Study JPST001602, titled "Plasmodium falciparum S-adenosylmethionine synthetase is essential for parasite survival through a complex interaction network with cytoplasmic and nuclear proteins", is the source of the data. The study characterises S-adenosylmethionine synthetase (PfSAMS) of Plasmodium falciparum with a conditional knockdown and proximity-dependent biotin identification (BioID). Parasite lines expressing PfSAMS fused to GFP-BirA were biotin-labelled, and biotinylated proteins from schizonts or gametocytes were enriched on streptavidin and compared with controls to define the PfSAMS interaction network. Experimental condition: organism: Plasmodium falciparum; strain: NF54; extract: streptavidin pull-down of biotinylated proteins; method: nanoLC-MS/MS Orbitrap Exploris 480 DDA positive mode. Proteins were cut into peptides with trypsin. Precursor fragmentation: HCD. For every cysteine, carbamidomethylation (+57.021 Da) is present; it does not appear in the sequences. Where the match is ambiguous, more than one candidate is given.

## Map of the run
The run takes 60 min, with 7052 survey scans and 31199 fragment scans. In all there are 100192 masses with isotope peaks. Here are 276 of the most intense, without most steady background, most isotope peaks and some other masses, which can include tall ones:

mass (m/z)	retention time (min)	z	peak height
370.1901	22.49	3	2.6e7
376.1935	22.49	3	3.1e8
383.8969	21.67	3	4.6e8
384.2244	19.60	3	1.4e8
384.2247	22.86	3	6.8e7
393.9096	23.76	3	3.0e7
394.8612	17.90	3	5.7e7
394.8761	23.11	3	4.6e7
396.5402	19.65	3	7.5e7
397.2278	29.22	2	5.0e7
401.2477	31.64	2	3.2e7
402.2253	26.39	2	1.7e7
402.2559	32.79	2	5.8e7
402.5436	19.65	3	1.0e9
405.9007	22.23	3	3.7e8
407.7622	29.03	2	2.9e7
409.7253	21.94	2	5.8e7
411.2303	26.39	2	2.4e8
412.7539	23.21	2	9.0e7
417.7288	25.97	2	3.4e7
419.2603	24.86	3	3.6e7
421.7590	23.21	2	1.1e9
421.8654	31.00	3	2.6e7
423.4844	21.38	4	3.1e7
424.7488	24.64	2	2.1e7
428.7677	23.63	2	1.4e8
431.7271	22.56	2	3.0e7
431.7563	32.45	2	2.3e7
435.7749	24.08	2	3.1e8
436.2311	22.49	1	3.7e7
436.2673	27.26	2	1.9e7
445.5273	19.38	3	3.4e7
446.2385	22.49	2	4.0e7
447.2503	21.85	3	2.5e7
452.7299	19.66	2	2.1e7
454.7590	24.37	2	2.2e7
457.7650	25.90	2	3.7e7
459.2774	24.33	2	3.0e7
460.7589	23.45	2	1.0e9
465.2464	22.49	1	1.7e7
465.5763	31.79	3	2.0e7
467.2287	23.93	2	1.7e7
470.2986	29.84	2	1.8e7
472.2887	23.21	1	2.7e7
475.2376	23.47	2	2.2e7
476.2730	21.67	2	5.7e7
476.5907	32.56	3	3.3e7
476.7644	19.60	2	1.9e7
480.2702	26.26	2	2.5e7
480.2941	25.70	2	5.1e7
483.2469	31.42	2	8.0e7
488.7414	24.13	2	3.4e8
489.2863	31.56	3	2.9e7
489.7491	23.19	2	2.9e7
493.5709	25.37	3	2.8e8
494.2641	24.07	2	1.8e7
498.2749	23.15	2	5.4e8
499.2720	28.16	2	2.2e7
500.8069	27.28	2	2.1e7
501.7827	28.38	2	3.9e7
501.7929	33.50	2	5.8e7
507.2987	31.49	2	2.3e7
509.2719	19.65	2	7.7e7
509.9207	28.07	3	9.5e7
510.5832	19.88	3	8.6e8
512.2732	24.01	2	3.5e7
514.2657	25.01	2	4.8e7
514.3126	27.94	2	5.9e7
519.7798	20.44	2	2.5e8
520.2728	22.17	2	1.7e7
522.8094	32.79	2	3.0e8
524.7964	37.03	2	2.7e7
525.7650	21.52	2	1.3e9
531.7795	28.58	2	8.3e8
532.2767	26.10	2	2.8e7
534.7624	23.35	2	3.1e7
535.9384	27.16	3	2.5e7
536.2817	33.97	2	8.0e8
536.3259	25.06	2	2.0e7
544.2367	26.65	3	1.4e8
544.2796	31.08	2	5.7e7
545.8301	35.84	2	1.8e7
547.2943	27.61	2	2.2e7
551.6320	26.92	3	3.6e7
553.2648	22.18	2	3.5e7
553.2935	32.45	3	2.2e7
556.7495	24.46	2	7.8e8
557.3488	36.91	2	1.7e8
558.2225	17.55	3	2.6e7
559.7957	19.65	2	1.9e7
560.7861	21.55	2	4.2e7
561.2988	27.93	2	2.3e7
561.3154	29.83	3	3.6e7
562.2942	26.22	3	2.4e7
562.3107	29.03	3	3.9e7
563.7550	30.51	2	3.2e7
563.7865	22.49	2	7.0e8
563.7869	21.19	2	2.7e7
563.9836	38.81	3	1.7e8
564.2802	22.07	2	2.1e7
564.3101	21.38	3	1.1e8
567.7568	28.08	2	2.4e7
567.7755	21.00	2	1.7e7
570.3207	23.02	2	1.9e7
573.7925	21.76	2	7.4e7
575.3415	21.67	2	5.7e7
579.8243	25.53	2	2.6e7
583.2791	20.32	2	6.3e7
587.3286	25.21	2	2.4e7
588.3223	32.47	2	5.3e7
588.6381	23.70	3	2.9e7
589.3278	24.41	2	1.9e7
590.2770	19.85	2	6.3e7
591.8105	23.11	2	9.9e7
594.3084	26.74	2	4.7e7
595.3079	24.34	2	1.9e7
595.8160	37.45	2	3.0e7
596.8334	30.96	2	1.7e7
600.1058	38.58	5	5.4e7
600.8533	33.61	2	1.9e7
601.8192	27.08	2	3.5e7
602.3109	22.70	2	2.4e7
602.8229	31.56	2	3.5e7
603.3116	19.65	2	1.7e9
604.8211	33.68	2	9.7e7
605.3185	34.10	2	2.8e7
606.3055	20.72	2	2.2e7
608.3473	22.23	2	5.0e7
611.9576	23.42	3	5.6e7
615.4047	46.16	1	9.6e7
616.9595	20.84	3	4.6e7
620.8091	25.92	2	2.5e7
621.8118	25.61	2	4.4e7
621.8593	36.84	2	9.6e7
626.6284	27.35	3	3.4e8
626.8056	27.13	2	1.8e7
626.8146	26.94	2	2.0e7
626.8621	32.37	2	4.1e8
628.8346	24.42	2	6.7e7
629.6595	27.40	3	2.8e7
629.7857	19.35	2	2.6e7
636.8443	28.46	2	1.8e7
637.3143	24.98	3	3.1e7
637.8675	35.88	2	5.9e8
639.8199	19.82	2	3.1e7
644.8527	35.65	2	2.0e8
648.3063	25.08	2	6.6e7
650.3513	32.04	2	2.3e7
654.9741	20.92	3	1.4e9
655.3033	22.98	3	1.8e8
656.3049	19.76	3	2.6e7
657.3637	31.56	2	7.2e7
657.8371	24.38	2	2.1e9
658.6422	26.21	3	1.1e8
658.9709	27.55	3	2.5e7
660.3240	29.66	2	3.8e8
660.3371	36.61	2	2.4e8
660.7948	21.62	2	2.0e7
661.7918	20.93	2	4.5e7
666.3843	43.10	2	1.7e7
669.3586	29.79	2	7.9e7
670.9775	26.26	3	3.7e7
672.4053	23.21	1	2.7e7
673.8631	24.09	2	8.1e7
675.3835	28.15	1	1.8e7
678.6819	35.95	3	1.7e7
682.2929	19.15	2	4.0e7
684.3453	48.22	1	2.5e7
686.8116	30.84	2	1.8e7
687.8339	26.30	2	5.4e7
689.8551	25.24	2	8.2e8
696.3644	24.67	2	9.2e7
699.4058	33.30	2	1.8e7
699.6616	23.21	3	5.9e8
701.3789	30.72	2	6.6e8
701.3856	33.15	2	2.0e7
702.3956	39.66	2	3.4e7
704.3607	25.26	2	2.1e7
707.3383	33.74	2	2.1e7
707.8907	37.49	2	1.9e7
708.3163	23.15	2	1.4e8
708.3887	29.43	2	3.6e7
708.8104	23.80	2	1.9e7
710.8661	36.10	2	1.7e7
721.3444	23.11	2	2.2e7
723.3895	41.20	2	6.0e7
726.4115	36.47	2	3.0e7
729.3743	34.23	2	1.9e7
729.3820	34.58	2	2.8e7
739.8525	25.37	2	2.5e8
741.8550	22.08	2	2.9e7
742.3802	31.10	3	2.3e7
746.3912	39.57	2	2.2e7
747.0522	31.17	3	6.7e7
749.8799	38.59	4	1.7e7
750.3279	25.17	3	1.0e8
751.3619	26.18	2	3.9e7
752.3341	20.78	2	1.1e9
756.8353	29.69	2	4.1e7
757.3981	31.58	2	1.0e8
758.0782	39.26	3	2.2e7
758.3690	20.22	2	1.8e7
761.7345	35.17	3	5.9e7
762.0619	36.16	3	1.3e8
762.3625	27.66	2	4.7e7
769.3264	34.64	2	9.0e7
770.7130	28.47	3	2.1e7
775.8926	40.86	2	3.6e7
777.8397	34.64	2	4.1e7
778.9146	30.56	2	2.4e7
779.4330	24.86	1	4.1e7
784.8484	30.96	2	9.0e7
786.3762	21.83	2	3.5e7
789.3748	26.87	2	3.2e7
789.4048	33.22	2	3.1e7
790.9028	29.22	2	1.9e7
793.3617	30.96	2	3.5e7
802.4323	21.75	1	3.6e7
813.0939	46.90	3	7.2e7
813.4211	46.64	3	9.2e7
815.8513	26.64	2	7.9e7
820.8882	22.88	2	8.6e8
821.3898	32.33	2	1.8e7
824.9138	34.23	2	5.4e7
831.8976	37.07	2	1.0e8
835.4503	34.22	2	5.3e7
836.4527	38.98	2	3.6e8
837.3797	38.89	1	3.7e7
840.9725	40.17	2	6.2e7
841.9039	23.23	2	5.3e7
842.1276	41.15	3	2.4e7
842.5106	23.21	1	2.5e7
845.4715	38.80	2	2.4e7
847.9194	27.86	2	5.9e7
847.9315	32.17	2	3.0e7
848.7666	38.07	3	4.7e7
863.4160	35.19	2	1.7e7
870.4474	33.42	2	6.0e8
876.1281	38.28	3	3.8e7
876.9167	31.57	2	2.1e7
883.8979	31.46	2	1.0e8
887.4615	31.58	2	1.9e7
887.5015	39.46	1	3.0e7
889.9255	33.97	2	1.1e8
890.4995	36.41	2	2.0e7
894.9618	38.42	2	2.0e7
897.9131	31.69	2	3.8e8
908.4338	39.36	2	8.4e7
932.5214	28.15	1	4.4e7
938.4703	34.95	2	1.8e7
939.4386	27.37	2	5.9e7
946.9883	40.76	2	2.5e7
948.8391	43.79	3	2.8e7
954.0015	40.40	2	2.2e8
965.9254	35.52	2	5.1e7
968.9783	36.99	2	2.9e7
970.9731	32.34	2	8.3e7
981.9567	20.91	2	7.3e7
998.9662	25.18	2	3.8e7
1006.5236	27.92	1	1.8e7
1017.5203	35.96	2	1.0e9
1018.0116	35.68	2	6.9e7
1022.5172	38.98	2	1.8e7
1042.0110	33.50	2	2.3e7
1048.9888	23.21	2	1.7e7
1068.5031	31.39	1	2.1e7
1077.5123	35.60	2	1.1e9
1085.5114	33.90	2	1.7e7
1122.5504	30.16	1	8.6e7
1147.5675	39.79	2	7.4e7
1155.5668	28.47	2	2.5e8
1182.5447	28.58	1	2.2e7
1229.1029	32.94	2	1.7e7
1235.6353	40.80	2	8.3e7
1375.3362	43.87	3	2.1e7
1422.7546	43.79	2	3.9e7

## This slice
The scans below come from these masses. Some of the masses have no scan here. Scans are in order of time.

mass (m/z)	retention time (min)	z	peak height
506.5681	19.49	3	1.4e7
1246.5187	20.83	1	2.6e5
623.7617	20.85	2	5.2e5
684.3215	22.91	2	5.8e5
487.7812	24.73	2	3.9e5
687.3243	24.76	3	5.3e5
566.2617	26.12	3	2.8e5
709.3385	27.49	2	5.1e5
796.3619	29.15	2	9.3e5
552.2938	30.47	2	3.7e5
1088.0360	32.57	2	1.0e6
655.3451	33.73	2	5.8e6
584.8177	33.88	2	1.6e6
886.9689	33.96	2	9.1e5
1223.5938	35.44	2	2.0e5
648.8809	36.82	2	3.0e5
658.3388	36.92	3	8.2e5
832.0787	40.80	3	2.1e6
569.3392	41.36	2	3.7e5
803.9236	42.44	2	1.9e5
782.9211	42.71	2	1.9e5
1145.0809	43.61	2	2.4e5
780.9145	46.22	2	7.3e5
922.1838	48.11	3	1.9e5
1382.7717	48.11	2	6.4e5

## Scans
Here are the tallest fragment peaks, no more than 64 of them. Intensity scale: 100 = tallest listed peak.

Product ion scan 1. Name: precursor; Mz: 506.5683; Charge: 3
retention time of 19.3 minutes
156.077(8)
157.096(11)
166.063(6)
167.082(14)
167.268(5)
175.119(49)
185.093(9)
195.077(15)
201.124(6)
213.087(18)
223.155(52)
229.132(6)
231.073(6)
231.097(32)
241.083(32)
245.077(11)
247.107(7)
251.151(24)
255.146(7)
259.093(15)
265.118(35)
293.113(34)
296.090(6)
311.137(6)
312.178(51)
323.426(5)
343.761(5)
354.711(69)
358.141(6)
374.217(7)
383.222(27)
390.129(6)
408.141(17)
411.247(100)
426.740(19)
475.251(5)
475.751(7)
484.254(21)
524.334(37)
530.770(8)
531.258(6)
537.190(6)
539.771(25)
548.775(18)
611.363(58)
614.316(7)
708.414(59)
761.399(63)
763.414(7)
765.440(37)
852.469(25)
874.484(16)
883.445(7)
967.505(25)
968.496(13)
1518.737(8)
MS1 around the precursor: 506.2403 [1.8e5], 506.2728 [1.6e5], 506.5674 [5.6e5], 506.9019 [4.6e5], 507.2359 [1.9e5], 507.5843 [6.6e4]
Identified fragments: y1+ +R (175.119), y2+ +H (312.178), y3+ +V (411.247), y4+ +I (524.334), y5+ +S (611.363), y6+ +P (708.414), y6++ (354.711), y7+ +G (765.440), y7++ (383.222), y8+ +S (852.469), y8++ (426.740), y9+ +D (967.505), y9++ (484.254), y10++ +E (548.775), b2+ +EE (259.093), y7-H2O++ (374.217), y9-H2O++ (475.251), y10-H2O++ (539.771), b2-H2O+ (241.083), a2+ (231.097), int. PS-CO (157.096), int. PS-H2O (167.082), int. PS (185.093), int. SI (201.124), int. ED (245.077), int. EY-CO (265.118), int. EY (293.113), int. YED-H2O (390.129), int. YED (408.141)
Best candidate: EEYEDSGPSIVHR
Probability correct: 98%
Other contenders: -

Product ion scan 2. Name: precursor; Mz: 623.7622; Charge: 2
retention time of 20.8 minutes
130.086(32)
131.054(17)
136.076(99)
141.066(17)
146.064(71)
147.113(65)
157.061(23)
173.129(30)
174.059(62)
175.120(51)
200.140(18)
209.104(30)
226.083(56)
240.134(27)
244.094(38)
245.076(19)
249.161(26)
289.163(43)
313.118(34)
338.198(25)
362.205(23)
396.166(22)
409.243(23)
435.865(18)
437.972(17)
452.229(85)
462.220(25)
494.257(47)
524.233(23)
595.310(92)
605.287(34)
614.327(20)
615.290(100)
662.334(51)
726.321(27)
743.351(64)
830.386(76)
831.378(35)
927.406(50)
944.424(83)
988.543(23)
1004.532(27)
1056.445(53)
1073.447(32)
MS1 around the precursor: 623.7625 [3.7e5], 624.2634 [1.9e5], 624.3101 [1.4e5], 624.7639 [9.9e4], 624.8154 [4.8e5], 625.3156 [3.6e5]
Identified fragments: y1+ +R (175.120), y2+ +N (289.163), y3+ +Y (452.229), y4+ +Y (615.290), y5+ +Q (743.351), y6+ +S (830.386), y7+ +N (944.424), b1+ +[+42.0106]-M (174.059), y5-NH3+ (726.321), y7-NH3+ (927.406), y8-NH3+ (1056.445), a1+ (146.064), int. EN-H2O (226.083), int. EN (244.094), imm Y (136.076)
Best candidate: [+42.0106]-MENSQYYNR
Probability correct: 99%
Other contenders: -

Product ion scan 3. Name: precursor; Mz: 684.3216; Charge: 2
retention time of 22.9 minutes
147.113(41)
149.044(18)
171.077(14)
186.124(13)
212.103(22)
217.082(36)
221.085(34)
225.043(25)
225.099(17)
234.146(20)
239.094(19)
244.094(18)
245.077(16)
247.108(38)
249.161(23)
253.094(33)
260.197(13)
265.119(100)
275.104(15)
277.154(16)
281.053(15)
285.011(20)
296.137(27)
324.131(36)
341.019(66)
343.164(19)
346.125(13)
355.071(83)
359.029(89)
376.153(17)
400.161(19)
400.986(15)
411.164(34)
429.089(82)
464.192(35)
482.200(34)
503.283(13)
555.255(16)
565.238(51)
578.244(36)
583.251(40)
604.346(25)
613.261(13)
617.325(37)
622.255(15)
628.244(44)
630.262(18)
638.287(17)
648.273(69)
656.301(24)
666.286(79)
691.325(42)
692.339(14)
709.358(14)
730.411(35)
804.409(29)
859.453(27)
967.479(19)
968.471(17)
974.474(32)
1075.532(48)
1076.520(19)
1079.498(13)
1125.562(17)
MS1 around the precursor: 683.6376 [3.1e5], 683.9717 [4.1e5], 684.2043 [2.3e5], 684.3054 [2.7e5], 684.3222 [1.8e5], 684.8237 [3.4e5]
Identified fragments: y1+ +K (147.113), y2+ +I (260.197), y4+ +NE (503.283), y5+ +N (617.325), y6+ +L (730.411), y7+ +E (859.453), y8+ +D (974.474), y9+ +T (1075.532), b2-H2O+ (275.104), b3-H2O+ (376.153), a2+ (265.119)
Best candidate: EYTDELNNEIK
Probability correct: 99%
Other contenders: -
Probable co-eluting peptide: DHFNNPNNEYLINDDSK/3 at m/z 683.64, with y2+ (234.146), b2+ (253.094), b3+ (400.161), y5+ (578.244), b5+ (628.244), y6+ (691.325), y7+ (804.409), y8+ (967.479)

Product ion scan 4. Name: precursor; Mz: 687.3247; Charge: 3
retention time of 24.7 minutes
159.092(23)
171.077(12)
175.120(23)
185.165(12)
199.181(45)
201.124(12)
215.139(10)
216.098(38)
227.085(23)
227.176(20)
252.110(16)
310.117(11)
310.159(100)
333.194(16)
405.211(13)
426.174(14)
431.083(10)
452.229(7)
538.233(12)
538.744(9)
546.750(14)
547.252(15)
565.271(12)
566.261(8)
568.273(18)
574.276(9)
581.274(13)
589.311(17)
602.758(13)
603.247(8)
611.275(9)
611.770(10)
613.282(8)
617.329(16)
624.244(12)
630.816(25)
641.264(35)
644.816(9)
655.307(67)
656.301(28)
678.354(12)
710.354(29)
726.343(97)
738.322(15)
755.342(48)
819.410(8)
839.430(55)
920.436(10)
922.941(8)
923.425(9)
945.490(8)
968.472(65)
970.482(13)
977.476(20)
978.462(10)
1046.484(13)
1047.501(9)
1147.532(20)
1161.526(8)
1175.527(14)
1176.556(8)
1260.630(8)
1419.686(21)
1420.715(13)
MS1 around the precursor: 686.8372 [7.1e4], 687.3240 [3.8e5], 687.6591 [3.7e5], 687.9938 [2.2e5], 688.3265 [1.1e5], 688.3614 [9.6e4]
Identified fragments: y1+ +R (175.120), y3+ +TE (405.211), y4+ +Y (568.273), y5+ +S (655.307), y6+ +A (726.343), y7+ +L (839.430), y8+ +E (968.472), y10+ +PK[+226.0776] (1419.686), y10++ (710.354), y14++ (922.941), b2+ +TN (216.098), b6+ (641.264), b7+ +P (738.322), b8++ +K[+226.0776] (546.750), b9++ +E (611.275), b6-NH3+ (624.244), b8-NH3++ (538.233), b9-NH3++ (602.758), int. HN (252.110), int. NSSH (426.174), int. PK[+226.0776]E (581.274), b8++ iso1 (547.252)
Best candidate: TNSSHNPK[+226.0776]ELASYTER
Probability correct: 90%
Other contenders: -

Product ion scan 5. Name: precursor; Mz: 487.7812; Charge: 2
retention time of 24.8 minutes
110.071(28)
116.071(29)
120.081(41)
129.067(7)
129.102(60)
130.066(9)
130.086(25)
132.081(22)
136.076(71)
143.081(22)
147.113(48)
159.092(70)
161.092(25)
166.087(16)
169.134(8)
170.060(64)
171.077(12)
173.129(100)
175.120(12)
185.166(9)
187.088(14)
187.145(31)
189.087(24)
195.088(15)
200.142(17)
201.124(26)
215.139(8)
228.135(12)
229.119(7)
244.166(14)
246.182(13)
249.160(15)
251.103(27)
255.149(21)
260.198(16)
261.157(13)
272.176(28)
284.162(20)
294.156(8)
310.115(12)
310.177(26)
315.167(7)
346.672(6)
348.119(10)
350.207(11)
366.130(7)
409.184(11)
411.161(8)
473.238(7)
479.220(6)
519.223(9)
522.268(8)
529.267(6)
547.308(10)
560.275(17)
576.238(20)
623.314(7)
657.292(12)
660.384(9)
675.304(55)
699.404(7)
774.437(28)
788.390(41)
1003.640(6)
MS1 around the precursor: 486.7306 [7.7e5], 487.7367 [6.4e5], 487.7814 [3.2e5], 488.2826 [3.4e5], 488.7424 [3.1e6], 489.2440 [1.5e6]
Identified fragments: y1+ +K (147.113), y2+ +V (246.182), y5+ +SVD (547.308), y7+ +NL (774.437), b2+ +TV (201.124), b3+ +N (315.167), y1-H2O+ (129.102), y1-NH3+ (130.086), a2+ (173.129)
Best candidate: TVNLSVDVK
Probability correct: 99%
Other contenders: -

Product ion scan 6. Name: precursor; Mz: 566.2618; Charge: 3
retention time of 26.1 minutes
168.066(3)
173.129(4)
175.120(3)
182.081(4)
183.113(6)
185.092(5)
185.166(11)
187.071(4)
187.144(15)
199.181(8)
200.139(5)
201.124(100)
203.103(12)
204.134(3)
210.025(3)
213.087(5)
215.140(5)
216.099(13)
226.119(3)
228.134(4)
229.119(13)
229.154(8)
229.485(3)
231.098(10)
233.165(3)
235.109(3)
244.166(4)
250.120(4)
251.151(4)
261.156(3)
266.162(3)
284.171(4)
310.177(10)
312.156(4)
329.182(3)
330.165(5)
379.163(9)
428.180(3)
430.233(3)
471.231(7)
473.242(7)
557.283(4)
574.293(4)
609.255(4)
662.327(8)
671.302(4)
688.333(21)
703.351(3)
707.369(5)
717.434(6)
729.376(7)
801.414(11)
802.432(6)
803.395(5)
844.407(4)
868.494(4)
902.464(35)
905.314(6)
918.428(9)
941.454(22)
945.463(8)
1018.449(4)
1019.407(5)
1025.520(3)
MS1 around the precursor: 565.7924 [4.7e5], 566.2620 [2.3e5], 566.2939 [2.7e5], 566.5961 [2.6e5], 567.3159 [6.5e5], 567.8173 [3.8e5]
Identified fragments: y2+ +HK (284.171), y6+ (729.376), y7+ +D (844.407), y8+ +P (941.454), y8++ (471.231), b2+ +TE (231.098), b5+ +TNY (609.255), y2-H2O+ (266.162), b2-H2O+ (213.087), b4-H2O+ (428.180), a2+ (203.103)
Best candidate: TETNYFPDSMNLHK
Probability correct: 90%
Other contenders: -
Probable co-eluting peptide: DITINTYYK/2 at m/z 565.79, with b2+ (229.119), y2+ (310.177), b3+ (330.165), y3+ (473.242), y4+ (574.293), y5+ (688.333), y6+ (801.414), y7+ (902.464)

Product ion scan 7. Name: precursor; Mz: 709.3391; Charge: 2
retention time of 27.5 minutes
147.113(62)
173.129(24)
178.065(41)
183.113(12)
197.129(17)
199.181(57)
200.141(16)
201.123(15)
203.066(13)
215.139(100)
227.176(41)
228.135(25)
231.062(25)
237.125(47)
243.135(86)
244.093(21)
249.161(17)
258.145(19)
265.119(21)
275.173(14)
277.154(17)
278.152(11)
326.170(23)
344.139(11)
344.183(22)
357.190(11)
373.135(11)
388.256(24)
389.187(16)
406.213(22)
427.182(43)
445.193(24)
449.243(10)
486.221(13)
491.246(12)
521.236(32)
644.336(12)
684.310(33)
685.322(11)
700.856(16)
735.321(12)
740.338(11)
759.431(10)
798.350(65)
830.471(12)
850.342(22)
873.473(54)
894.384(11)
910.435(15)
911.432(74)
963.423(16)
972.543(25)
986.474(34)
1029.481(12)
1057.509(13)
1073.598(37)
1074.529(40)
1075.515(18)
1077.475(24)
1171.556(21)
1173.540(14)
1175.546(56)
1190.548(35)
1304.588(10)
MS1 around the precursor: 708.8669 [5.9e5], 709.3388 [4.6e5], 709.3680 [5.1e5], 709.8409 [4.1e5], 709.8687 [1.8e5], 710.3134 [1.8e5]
Identified fragments: y1+ +K (147.113), y2+ +M (278.152), y3+ +Q (406.213), y4+ +D (521.236), y5+ +Y (684.310), y6+ +N (798.350), y7+ +L (911.432), y9+ +TY (1175.546), y10+ +E (1304.588), b2+ +LE (243.135), b3+ +T (344.183), y3-NH3+ (389.187), b3-H2O+ (326.170), a2+ (215.139)
Best candidate: LETYLNYDQMK
Probability correct: 99%
Other contenders: -
Probable co-eluting peptide: DDITVNEEILQK/2 at m/z 708.87, with b2+ (231.062), y2+ (275.173), y3+ (388.256), b4+ (445.193), y6+ (759.431), y7+ (873.473), y8+ (972.543), b9+ (1029.481)

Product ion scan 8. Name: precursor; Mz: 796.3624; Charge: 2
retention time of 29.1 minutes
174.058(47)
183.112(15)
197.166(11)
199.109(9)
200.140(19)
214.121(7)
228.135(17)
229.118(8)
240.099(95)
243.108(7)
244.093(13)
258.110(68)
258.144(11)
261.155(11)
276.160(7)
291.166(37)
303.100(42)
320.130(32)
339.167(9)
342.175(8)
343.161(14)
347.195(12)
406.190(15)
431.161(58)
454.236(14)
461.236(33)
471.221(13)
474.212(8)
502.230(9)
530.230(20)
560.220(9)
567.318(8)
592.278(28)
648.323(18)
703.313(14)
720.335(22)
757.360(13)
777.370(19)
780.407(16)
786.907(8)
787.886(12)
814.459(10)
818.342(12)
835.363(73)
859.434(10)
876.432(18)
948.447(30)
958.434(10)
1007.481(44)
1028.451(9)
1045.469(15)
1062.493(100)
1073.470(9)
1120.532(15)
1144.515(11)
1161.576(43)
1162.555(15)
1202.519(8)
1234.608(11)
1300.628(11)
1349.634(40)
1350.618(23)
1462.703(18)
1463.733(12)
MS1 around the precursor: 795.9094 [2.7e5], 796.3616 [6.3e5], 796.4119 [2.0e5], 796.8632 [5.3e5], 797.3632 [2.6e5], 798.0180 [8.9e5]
Identified fragments: y2+ +EK (276.160), y3+ +A (347.195), y4+ +N (461.236), y5+ +M (592.278), y6+ +Q (720.335), y7+ +D (835.363), y8+ +I (948.447), y9+ +N (1062.493), y10+ +V (1161.576), b1+ +[+42.0106]-M (174.058), b2+ +E (303.100), b3+ +Q (431.161), b4+ +V (530.230), b6+ +NI (757.360), y2-H2O+ (258.144), y6-NH3+ (703.313), y7-NH3+ (818.342), y9-NH3+ (1045.469), y10-NH3+ (1144.515), int. QV-CO (200.140), int. VN (214.121), int. QV (228.135), int. ID (229.118), int. EQ-H2O (240.099), int. DQ (244.093), int. EQ (258.110), int. QVN (342.175), int. NID (343.161), int. EQVN (471.221)
Best candidate: [+42.0106]-MEQVNIDQMNAEK
Probability correct: 99%
Other contenders: -

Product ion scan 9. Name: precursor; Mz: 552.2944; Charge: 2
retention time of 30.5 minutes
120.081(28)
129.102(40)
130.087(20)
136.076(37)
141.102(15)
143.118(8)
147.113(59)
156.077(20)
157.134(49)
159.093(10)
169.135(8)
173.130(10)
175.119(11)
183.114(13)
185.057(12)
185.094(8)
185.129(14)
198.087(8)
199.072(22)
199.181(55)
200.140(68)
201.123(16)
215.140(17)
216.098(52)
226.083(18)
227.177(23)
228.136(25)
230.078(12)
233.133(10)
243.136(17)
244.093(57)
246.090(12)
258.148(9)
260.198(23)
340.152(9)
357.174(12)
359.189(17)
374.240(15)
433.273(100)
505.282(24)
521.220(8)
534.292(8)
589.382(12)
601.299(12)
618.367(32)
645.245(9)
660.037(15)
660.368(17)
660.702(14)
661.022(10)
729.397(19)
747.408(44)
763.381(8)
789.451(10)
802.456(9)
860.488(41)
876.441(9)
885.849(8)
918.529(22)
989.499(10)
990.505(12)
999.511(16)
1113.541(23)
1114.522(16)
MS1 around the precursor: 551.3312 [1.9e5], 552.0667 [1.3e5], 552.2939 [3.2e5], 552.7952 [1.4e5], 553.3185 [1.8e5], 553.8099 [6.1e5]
Identified fragments: y1+ +K (147.113), y2+ +I (260.198), y3+ +N (374.240), y4+ +M (505.282), y5+ +L (618.367), y6+ +E (747.408), y7+ +L (860.488), b2+ +NE (244.093), b3+ +L (357.174), y1-H2O+ (129.102), y1-NH3+ (130.087), y6-H2O+ (729.397), b2-H2O+ (226.083), b3-NH3+ (340.152), a2+ (216.098)
Best candidate: NELELMNIK
Probability correct: 99%
Other contenders: -

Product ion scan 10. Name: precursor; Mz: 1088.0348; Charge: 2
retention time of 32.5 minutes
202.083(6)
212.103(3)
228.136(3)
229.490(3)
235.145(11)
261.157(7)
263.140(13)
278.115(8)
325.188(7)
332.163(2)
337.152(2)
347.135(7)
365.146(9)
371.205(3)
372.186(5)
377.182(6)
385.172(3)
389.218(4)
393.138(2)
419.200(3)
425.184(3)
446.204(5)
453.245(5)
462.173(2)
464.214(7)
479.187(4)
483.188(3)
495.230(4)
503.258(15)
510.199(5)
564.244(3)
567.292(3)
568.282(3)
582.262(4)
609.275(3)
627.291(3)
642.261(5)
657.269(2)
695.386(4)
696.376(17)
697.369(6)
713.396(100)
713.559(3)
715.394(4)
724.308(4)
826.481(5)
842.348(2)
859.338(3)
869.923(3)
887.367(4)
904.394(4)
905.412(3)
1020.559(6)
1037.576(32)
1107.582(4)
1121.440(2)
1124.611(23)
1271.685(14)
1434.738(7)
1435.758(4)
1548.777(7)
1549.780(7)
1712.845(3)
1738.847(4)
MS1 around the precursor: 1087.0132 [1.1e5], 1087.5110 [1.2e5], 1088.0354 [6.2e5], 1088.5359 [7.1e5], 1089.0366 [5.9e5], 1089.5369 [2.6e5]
Identified fragments: y2+ +NK (261.157), y3+ +Q (389.218), y4+ +N (503.258), y6+ +PL (713.396), y7+ +I (826.481), y9+ +PN (1037.576), y10+ +S (1124.611), y11+ +F (1271.685), y12+ +Y (1434.738), y13+ +N (1548.777), b2+ +VY (263.140), b3+ +N (377.182), b4+ +S (464.214), b7+ +YNY (904.394), y3-H2O+ (371.205), y3-NH3+ (372.186), y6-NH3+ (696.376), y9-NH3+ (1020.559), y10-NH3+ (1107.582), b4-H2O+ (446.204), b5-H2O+ (609.275), b7-NH3+ (887.367), a2+ (235.145), int. NS (202.083), int. PN (212.103), int. NI (228.136), int. YN (278.115), int. PNI (325.188), int. FSP (332.163), int. YNS-H2O (347.135), int. YNS (365.146), int. NYF (425.184), int. PLNQ (453.245), int. NSYN (479.187), int. PLNQN (567.292), y13+ iso1 (1549.780)
Best candidate: VYNSYNYFSPNIPLNQNK
Probability correct: 99%
Other contenders: -

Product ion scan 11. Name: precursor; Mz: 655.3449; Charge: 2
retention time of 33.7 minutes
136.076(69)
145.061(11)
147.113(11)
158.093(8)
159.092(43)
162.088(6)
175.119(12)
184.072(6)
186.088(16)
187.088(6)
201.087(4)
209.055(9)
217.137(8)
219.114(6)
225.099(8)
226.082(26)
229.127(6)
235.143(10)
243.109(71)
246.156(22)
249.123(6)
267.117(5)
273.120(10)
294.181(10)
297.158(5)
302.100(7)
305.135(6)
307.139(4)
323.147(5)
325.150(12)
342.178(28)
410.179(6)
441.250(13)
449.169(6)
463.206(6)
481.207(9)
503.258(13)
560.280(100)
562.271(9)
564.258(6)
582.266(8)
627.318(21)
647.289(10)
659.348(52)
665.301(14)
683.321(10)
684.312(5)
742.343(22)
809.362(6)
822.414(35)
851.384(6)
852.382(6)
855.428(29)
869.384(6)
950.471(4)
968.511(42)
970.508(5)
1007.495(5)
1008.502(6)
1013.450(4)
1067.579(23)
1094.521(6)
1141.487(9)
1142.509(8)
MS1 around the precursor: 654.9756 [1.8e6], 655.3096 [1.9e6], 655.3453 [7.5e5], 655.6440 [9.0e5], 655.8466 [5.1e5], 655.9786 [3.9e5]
Identified fragments: y1+ +K (147.113), y2+ +F (294.181), y3+ +F (441.250), y5+ +GE (627.318), y6+ +D (742.343), y7+ +I (855.428), y8+ +L (968.511), y9+ +V (1067.579), b2+ +NQ (243.109), b3+ +V (342.178), b2-H2O+ (225.099), b2-NH3+ (226.082), b3-NH3+ (325.150), int. DGE (302.100), int. DGEF (449.169), int. GEFF (481.207)
Best candidate: NQVLIDGEFFK
Probability correct: 99%
Other contenders: -
Probable co-eluting peptide: NAHSATTWSGQYVGGAEAR/3 at m/z 654.98, with y1+ (175.119), b2+ (186.088), y2+ (246.156), b3+ (323.147), b4+ (410.179), y5+ (503.258), y6+ (560.280), b6+ (582.266), y7+ (659.348), y8+ (822.414), y9+ (950.471), y10+ (1007.495), b10+ (1013.450), y11+ (1094.521)

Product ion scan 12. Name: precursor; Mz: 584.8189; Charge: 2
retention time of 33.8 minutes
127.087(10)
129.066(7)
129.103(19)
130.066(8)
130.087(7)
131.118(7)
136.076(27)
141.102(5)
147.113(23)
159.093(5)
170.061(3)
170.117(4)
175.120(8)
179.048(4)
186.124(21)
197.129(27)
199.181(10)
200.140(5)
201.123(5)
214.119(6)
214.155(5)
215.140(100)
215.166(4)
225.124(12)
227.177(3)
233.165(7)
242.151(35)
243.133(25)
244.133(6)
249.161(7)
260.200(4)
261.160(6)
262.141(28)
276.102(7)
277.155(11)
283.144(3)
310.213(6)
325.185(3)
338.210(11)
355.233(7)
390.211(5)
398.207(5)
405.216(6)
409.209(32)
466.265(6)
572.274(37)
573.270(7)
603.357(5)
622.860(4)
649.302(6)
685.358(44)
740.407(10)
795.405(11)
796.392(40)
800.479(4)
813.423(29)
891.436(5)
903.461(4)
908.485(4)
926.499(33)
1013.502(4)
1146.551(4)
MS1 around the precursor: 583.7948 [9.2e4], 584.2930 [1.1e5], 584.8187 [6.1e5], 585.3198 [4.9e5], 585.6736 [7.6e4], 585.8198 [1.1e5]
Identified fragments: y1+ +K (147.113), y2+ +D (262.141), y3+ +F (409.209), y4+ +Y (572.274), y5+ +L (685.358), y6+ +Q (813.423), y7+ +I (926.499), b2+ +EI (243.133), y1-H2O+ (129.103), y1-NH3+ (130.087), y2-H2O+ (244.133), y6-H2O+ (795.405), y6-NH3+ (796.392), y6-H2O++ (398.207), y7-H2O+ (908.485), b2-H2O+ (225.124), b3-H2O+ (338.210), b4-H2O+ (466.265), a2+ (215.140), int. II-CO (199.181), int. IQ-CO (214.155), int. II (227.177), int. IQ (242.151), int. LY-CO (249.161), int. LY (277.155), int. IIQ (355.233), int. QLY (405.216), imm Y (136.076)
Best candidate: EIIQLYFDK
Probability correct: 99%
Other contenders: -

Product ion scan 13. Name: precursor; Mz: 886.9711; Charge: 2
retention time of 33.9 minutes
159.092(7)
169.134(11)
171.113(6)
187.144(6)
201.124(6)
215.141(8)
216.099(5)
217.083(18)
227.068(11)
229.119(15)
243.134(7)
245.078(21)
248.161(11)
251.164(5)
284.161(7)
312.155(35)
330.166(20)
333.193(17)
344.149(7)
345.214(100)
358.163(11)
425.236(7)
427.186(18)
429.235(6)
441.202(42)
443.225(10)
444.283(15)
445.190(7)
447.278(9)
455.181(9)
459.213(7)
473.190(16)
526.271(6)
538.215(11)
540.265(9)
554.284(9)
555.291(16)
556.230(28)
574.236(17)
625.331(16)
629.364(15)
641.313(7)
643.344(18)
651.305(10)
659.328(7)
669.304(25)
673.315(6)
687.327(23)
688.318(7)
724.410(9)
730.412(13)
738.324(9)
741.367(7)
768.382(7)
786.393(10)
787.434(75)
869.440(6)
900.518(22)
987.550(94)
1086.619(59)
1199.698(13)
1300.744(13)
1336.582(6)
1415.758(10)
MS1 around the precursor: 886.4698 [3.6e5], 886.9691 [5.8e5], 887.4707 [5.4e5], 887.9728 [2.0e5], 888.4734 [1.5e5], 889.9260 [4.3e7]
Identified fragments: y2+ +TK (248.161), y3+ +P (345.214), y4+ +V (444.283), y6+ +GQ (629.364), y7+ +T (730.412), y8+ +G (787.434), y9+ +I (900.518), y10+ +S (987.550), y11+ +V (1086.619), y12+ +L (1199.698), y13+ +T (1300.744), b2+ +ED (245.078), b3+ +L (358.163), b4+ +D (473.190), b5+ +T (574.236), b6+ +L (687.327), b7+ +V (786.393), b2-H2O+ (227.068), b4-H2O+ (455.181), b5-H2O+ (556.230), b6-H2O+ (669.304), b7-H2O+ (768.382), a2+ (217.083), a3+ (330.166), a6+ (659.328), int. IG (171.113), int. TL-CO (187.144), int. SI (201.124), int. TL (215.141), int. GTG (216.099), int. DL (229.119), int. DLD (344.149), int. DTLV (429.235)
Best candidate: EDLDTLVSIGTGQVPTK
Probability correct: 99%
Other contenders: -

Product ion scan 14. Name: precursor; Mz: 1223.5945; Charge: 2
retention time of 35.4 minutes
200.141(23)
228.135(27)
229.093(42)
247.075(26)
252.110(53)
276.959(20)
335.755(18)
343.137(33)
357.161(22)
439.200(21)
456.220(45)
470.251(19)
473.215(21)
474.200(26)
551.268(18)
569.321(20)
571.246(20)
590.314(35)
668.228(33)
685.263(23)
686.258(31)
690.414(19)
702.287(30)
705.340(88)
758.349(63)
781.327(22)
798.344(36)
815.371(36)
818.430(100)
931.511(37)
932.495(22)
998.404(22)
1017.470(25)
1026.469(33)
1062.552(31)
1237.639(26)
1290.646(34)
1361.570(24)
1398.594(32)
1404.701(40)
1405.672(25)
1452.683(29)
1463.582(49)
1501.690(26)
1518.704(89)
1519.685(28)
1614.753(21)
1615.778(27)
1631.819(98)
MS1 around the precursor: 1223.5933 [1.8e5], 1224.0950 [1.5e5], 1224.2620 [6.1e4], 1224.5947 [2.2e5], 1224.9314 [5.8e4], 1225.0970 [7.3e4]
Identified fragments: y5+ (590.314), y6+ +D (705.340), y7+ +L (818.430), y8+ +I (931.511), y9+ +M (1062.552), y11+ +NN (1290.646), y12+ +N (1404.701), y13+ +N (1518.704), y14+ +L (1631.819), b2+ +MD (247.075), b4+ +IN (474.200), b6+ +NN (702.287), b7+ +I (815.371), y13-NH3+ (1501.690), y14-NH3+ (1614.753), b6-NH3+ (685.263), b7-NH3+ (798.344), int. IN-CO (200.141), int. IN (228.135), int. NN (229.093), int. NNN (343.137), int. INNN (456.220), int. NNMI (473.215)
Best candidate: MDINNNILNNNNMILDDNTIK
Probability correct: 99%
Other contenders: -

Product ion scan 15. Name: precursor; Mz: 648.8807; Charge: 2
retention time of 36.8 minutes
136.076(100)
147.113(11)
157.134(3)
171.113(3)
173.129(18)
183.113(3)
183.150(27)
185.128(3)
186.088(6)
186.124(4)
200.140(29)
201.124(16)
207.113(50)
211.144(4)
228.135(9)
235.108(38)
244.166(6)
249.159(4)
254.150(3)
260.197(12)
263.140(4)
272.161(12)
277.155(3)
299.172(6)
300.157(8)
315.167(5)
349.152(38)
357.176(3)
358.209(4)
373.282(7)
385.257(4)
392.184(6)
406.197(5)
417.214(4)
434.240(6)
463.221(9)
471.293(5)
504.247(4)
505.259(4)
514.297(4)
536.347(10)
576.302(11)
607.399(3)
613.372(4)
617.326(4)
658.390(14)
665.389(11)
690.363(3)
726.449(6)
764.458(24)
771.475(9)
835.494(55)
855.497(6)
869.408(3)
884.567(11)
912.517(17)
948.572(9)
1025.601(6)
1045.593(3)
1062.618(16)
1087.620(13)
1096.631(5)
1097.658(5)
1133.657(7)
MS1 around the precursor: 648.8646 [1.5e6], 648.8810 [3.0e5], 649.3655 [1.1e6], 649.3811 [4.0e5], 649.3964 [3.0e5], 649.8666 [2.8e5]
Identified fragments: y3+ +PIR (385.257), y4+ +E (514.297), y5+ +V (613.372), y6+ +L (726.449), y7+ +E (855.497), y9+ +LG (1025.601), y10+ +A (1096.631), b2+ +SL (201.124), b3+ +A (272.161), b9+ (912.517), b2-H2O+ (183.113), b3-H2O+ (254.150), a2+ (173.129), a3+ (244.166)
Best candidate: SLALGELVEPIR
Probability correct: 90%
Other contenders: -

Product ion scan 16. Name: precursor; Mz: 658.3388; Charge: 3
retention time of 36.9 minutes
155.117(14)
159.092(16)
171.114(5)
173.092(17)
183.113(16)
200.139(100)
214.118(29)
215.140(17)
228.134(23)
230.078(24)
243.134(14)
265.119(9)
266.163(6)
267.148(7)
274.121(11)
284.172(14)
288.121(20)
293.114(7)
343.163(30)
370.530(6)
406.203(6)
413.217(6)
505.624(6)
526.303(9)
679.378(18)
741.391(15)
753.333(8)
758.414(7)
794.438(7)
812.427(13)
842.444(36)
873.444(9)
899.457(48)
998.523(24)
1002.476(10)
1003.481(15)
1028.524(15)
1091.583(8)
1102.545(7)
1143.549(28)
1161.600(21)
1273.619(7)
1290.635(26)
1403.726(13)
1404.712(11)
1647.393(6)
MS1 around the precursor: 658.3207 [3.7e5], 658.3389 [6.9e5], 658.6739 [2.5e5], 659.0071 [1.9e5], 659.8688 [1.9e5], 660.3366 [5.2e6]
Identified fragments: y2+ +HK (284.172), y3+ +E (413.217), y4+ +I (526.303), y6+ +SQ (741.391), y8+ +SA (899.457), y9+ +V (998.523), y11+ +EY (1290.635), y12+ +I (1403.726), y15++ +NDI (873.444), b2+ +NI (228.134), b7+ (812.427), b10+ +YVS (1161.600), y2-H2O+ (266.163), y2-NH3+ (267.148), y11-NH3+ (1273.619), b10-H2O+ (1143.549), a2+ (200.139), int. IE-CO (215.140), int. ND (230.078), int. IE (243.134), int. EY-CO (265.119), int. EY (293.114), int. IND (343.163)
Best candidate: NINDIIEYVSASQIEHK
Probability correct: 99%
Other contenders: -

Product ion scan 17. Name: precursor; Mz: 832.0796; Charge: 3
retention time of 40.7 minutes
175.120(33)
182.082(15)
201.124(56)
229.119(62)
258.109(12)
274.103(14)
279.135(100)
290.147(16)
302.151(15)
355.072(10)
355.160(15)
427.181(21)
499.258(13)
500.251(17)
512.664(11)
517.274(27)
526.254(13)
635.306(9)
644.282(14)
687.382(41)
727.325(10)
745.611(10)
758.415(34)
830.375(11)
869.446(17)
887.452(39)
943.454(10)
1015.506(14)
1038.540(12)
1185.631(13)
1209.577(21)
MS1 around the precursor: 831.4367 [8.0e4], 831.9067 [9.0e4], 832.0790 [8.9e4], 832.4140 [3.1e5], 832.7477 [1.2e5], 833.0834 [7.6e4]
Identified fragments: no assignments
Best candidate: no reliable match

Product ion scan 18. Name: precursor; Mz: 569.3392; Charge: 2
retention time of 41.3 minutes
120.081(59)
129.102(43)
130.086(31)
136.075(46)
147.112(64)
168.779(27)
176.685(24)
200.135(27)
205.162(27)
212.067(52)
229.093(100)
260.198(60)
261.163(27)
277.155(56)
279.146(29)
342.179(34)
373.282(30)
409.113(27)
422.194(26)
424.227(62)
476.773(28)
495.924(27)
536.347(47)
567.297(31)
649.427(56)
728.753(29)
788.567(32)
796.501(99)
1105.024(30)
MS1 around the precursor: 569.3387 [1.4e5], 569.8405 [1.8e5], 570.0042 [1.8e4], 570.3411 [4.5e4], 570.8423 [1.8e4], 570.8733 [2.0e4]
Identified fragments: y1+ +K (147.112), y2+ +L (260.198), y3+ +I (373.282), y4+ +Y (536.347), y5+ +L (649.427), y6+ +F (796.501), b2+ +NN (229.093), b3+ +L (342.179), y1-H2O+ (129.102), y1-NH3+ (130.086), b2-NH3+ (212.067), int. LF (261.163), int. LY (277.155), int. FLY (424.227), imm F (120.081), imm Y (136.075)
Best candidate: NNLFLYILK
Probability correct: 99%
Other contenders: -

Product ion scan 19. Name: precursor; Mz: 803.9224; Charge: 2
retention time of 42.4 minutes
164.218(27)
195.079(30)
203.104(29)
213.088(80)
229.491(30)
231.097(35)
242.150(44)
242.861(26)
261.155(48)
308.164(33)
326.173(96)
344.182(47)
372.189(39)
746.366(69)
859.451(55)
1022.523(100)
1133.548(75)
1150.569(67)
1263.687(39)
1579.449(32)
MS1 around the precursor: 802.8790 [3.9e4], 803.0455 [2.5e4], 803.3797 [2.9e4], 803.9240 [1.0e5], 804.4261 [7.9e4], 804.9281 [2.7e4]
Identified fragments: y2+ +NK (261.155), y6+ (746.366), y7+ +I (859.451), y8+ +Y (1022.523), y9+ +Q (1150.569), b2+ +ET (231.097), b3+ +I (344.182), y3-H2O+ (372.189), y9-NH3+ (1133.548), b2-H2O+ (213.088), b3-H2O+ (326.173), a2+ (203.104), int. LQ (242.150)
Best candidate: ETILQYINELENK
Probability correct: 99%
Other contenders: -

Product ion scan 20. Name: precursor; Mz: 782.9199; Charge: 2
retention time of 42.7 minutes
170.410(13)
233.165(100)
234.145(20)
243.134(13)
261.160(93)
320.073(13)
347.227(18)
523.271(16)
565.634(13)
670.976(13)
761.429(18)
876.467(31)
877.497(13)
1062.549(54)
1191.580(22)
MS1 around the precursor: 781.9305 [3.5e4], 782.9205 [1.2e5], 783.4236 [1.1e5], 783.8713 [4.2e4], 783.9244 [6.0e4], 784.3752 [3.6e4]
Identified fragments: y2+ +SK (234.145), y3+ +I (347.227), y7+ (761.429), y8+ +D (876.467), y9+ +W (1062.549), y10+ +E (1191.580), b2+ +LF (261.160), y9-NH3++ (523.271), a2+ (233.165), int. LE (243.134)
Best candidate: LFLEWDDLSVISK
Probability correct: 99%
Other contenders: -

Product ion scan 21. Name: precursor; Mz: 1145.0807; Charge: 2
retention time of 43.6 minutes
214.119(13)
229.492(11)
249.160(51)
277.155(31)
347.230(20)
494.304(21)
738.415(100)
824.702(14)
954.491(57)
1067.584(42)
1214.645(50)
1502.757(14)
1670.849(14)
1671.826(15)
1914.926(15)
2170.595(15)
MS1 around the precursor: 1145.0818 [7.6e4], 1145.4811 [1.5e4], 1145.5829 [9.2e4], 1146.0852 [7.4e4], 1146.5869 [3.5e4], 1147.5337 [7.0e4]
Identified fragments: y3+ +SIK (347.230), y4+ +F (494.304), y6+ +PF (738.415), y8+ +SE (954.491), y9+ +I (1067.584), y10+ +F (1214.645), y14+ (1670.849), b2+ +YI (277.155), a2+ (249.160), int. VN (214.119)
Best candidate: YIVNENNDIFISEPFFSIK
Probability correct: 90%
Other contenders: -

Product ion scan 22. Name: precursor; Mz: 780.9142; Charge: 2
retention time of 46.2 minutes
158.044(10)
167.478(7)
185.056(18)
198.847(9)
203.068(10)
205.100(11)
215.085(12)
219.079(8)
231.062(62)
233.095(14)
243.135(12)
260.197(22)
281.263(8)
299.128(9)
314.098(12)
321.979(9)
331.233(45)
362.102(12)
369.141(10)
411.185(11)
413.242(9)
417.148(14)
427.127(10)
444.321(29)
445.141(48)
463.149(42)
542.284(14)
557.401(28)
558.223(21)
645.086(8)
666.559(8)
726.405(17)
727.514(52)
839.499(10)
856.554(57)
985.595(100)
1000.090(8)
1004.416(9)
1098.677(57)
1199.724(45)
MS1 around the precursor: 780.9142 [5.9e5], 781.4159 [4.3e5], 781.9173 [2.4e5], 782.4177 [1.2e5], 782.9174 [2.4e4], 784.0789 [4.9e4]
Identified fragments: no assignments
Best candidate: unknown

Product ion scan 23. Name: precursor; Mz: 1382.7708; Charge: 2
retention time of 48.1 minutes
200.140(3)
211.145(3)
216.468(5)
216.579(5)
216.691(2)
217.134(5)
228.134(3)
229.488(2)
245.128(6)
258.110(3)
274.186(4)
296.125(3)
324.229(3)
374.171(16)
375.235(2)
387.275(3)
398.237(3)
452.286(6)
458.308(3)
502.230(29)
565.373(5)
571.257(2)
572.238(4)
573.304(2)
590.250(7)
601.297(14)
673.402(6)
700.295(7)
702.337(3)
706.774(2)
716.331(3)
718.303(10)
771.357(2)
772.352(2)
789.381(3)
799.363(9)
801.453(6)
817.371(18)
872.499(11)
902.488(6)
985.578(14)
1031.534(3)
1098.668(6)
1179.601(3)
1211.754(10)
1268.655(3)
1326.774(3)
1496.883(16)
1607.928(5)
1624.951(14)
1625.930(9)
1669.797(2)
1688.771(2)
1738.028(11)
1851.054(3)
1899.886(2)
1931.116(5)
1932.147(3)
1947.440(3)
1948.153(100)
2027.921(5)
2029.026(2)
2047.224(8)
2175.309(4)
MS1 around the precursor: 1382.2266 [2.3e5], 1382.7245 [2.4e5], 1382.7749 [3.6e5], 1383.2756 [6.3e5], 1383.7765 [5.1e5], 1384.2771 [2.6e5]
Identified fragments: y2+ +VR (274.186), y3+ +I (387.275), y4+ +A (458.308), y6+ +SQ (673.402), y7+ +Q (801.453), y8+ +A (872.499), y9+ +L (985.578), y10+ +I (1098.668), y11+ +L (1211.754), y12+ +D (1326.774), y14+ +IG (1496.883), y15+ +Q (1624.951), y16+ +L (1738.028), y18+ +PI (1948.153), y19+ +V (2047.224), y20+ +Q (2175.309), b5+ (590.250), b6+ +Q (718.303), b7+ +V (817.371), b11+ (1268.655), y15-NH3+ (1607.928), y18-NH3+ (1931.116), b3-H2O+ (296.125), b5-H2O+ (572.238), b6-H2O+ (700.295), b7-H2O+ (799.363), a7+ (789.381), int. QV-CO (200.140), int. PI (211.145), int. PF-CO (217.134), int. QV (228.134), int. PF (245.128), int. EQ (258.110), int. PIL (324.229), int. PFE (374.171), int. PILQ (452.286), int. PFEQ (502.230), int. PILQI (565.373), int. PFEQV (601.297)
Best candidate: DTPFEQVPILQIGDLILAQSQAIVR
Probability correct: 99%
Other contenders: -

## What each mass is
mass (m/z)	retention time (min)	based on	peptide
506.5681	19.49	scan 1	EEYEDSGPSIVHR
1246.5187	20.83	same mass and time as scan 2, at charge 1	[+42.0106]-MENSQYYNR
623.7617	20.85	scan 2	[+42.0106]-MENSQYYNR
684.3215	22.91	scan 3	EYTDELNNEIK
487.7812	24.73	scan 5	TVNLSVDVK
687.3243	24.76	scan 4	TNSSHNPK[+226.0776]ELASYTER
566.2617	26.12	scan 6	TETNYFPDSMNLHK
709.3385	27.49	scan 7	LETYLNYDQMK
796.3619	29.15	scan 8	[+42.0106]-MEQVNIDQMNAEK
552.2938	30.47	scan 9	NELELMNIK
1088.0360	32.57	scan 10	VYNSYNYFSPNIPLNQNK
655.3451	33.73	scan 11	NQVLIDGEFFK
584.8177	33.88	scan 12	EIIQLYFDK
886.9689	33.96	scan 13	EDLDTLVSIGTGQVPTK
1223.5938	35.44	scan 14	MDINNNILNNNNMILDDNTIK
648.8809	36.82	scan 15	SLALGELVEPIR
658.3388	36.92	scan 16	NINDIIEYVSASQIEHK
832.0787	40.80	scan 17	unknown
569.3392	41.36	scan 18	NNLFLYILK
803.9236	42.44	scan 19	ETILQYINELENK
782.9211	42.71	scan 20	LFLEWDDLSVISK
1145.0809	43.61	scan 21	YIVNENNDIFISEPFFSIK
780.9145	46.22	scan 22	unknown
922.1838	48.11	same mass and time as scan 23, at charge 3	DTPFEQVPILQIGDLILAQSQAIVR
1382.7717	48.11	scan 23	DTPFEQVPILQIGDLILAQSQAIVR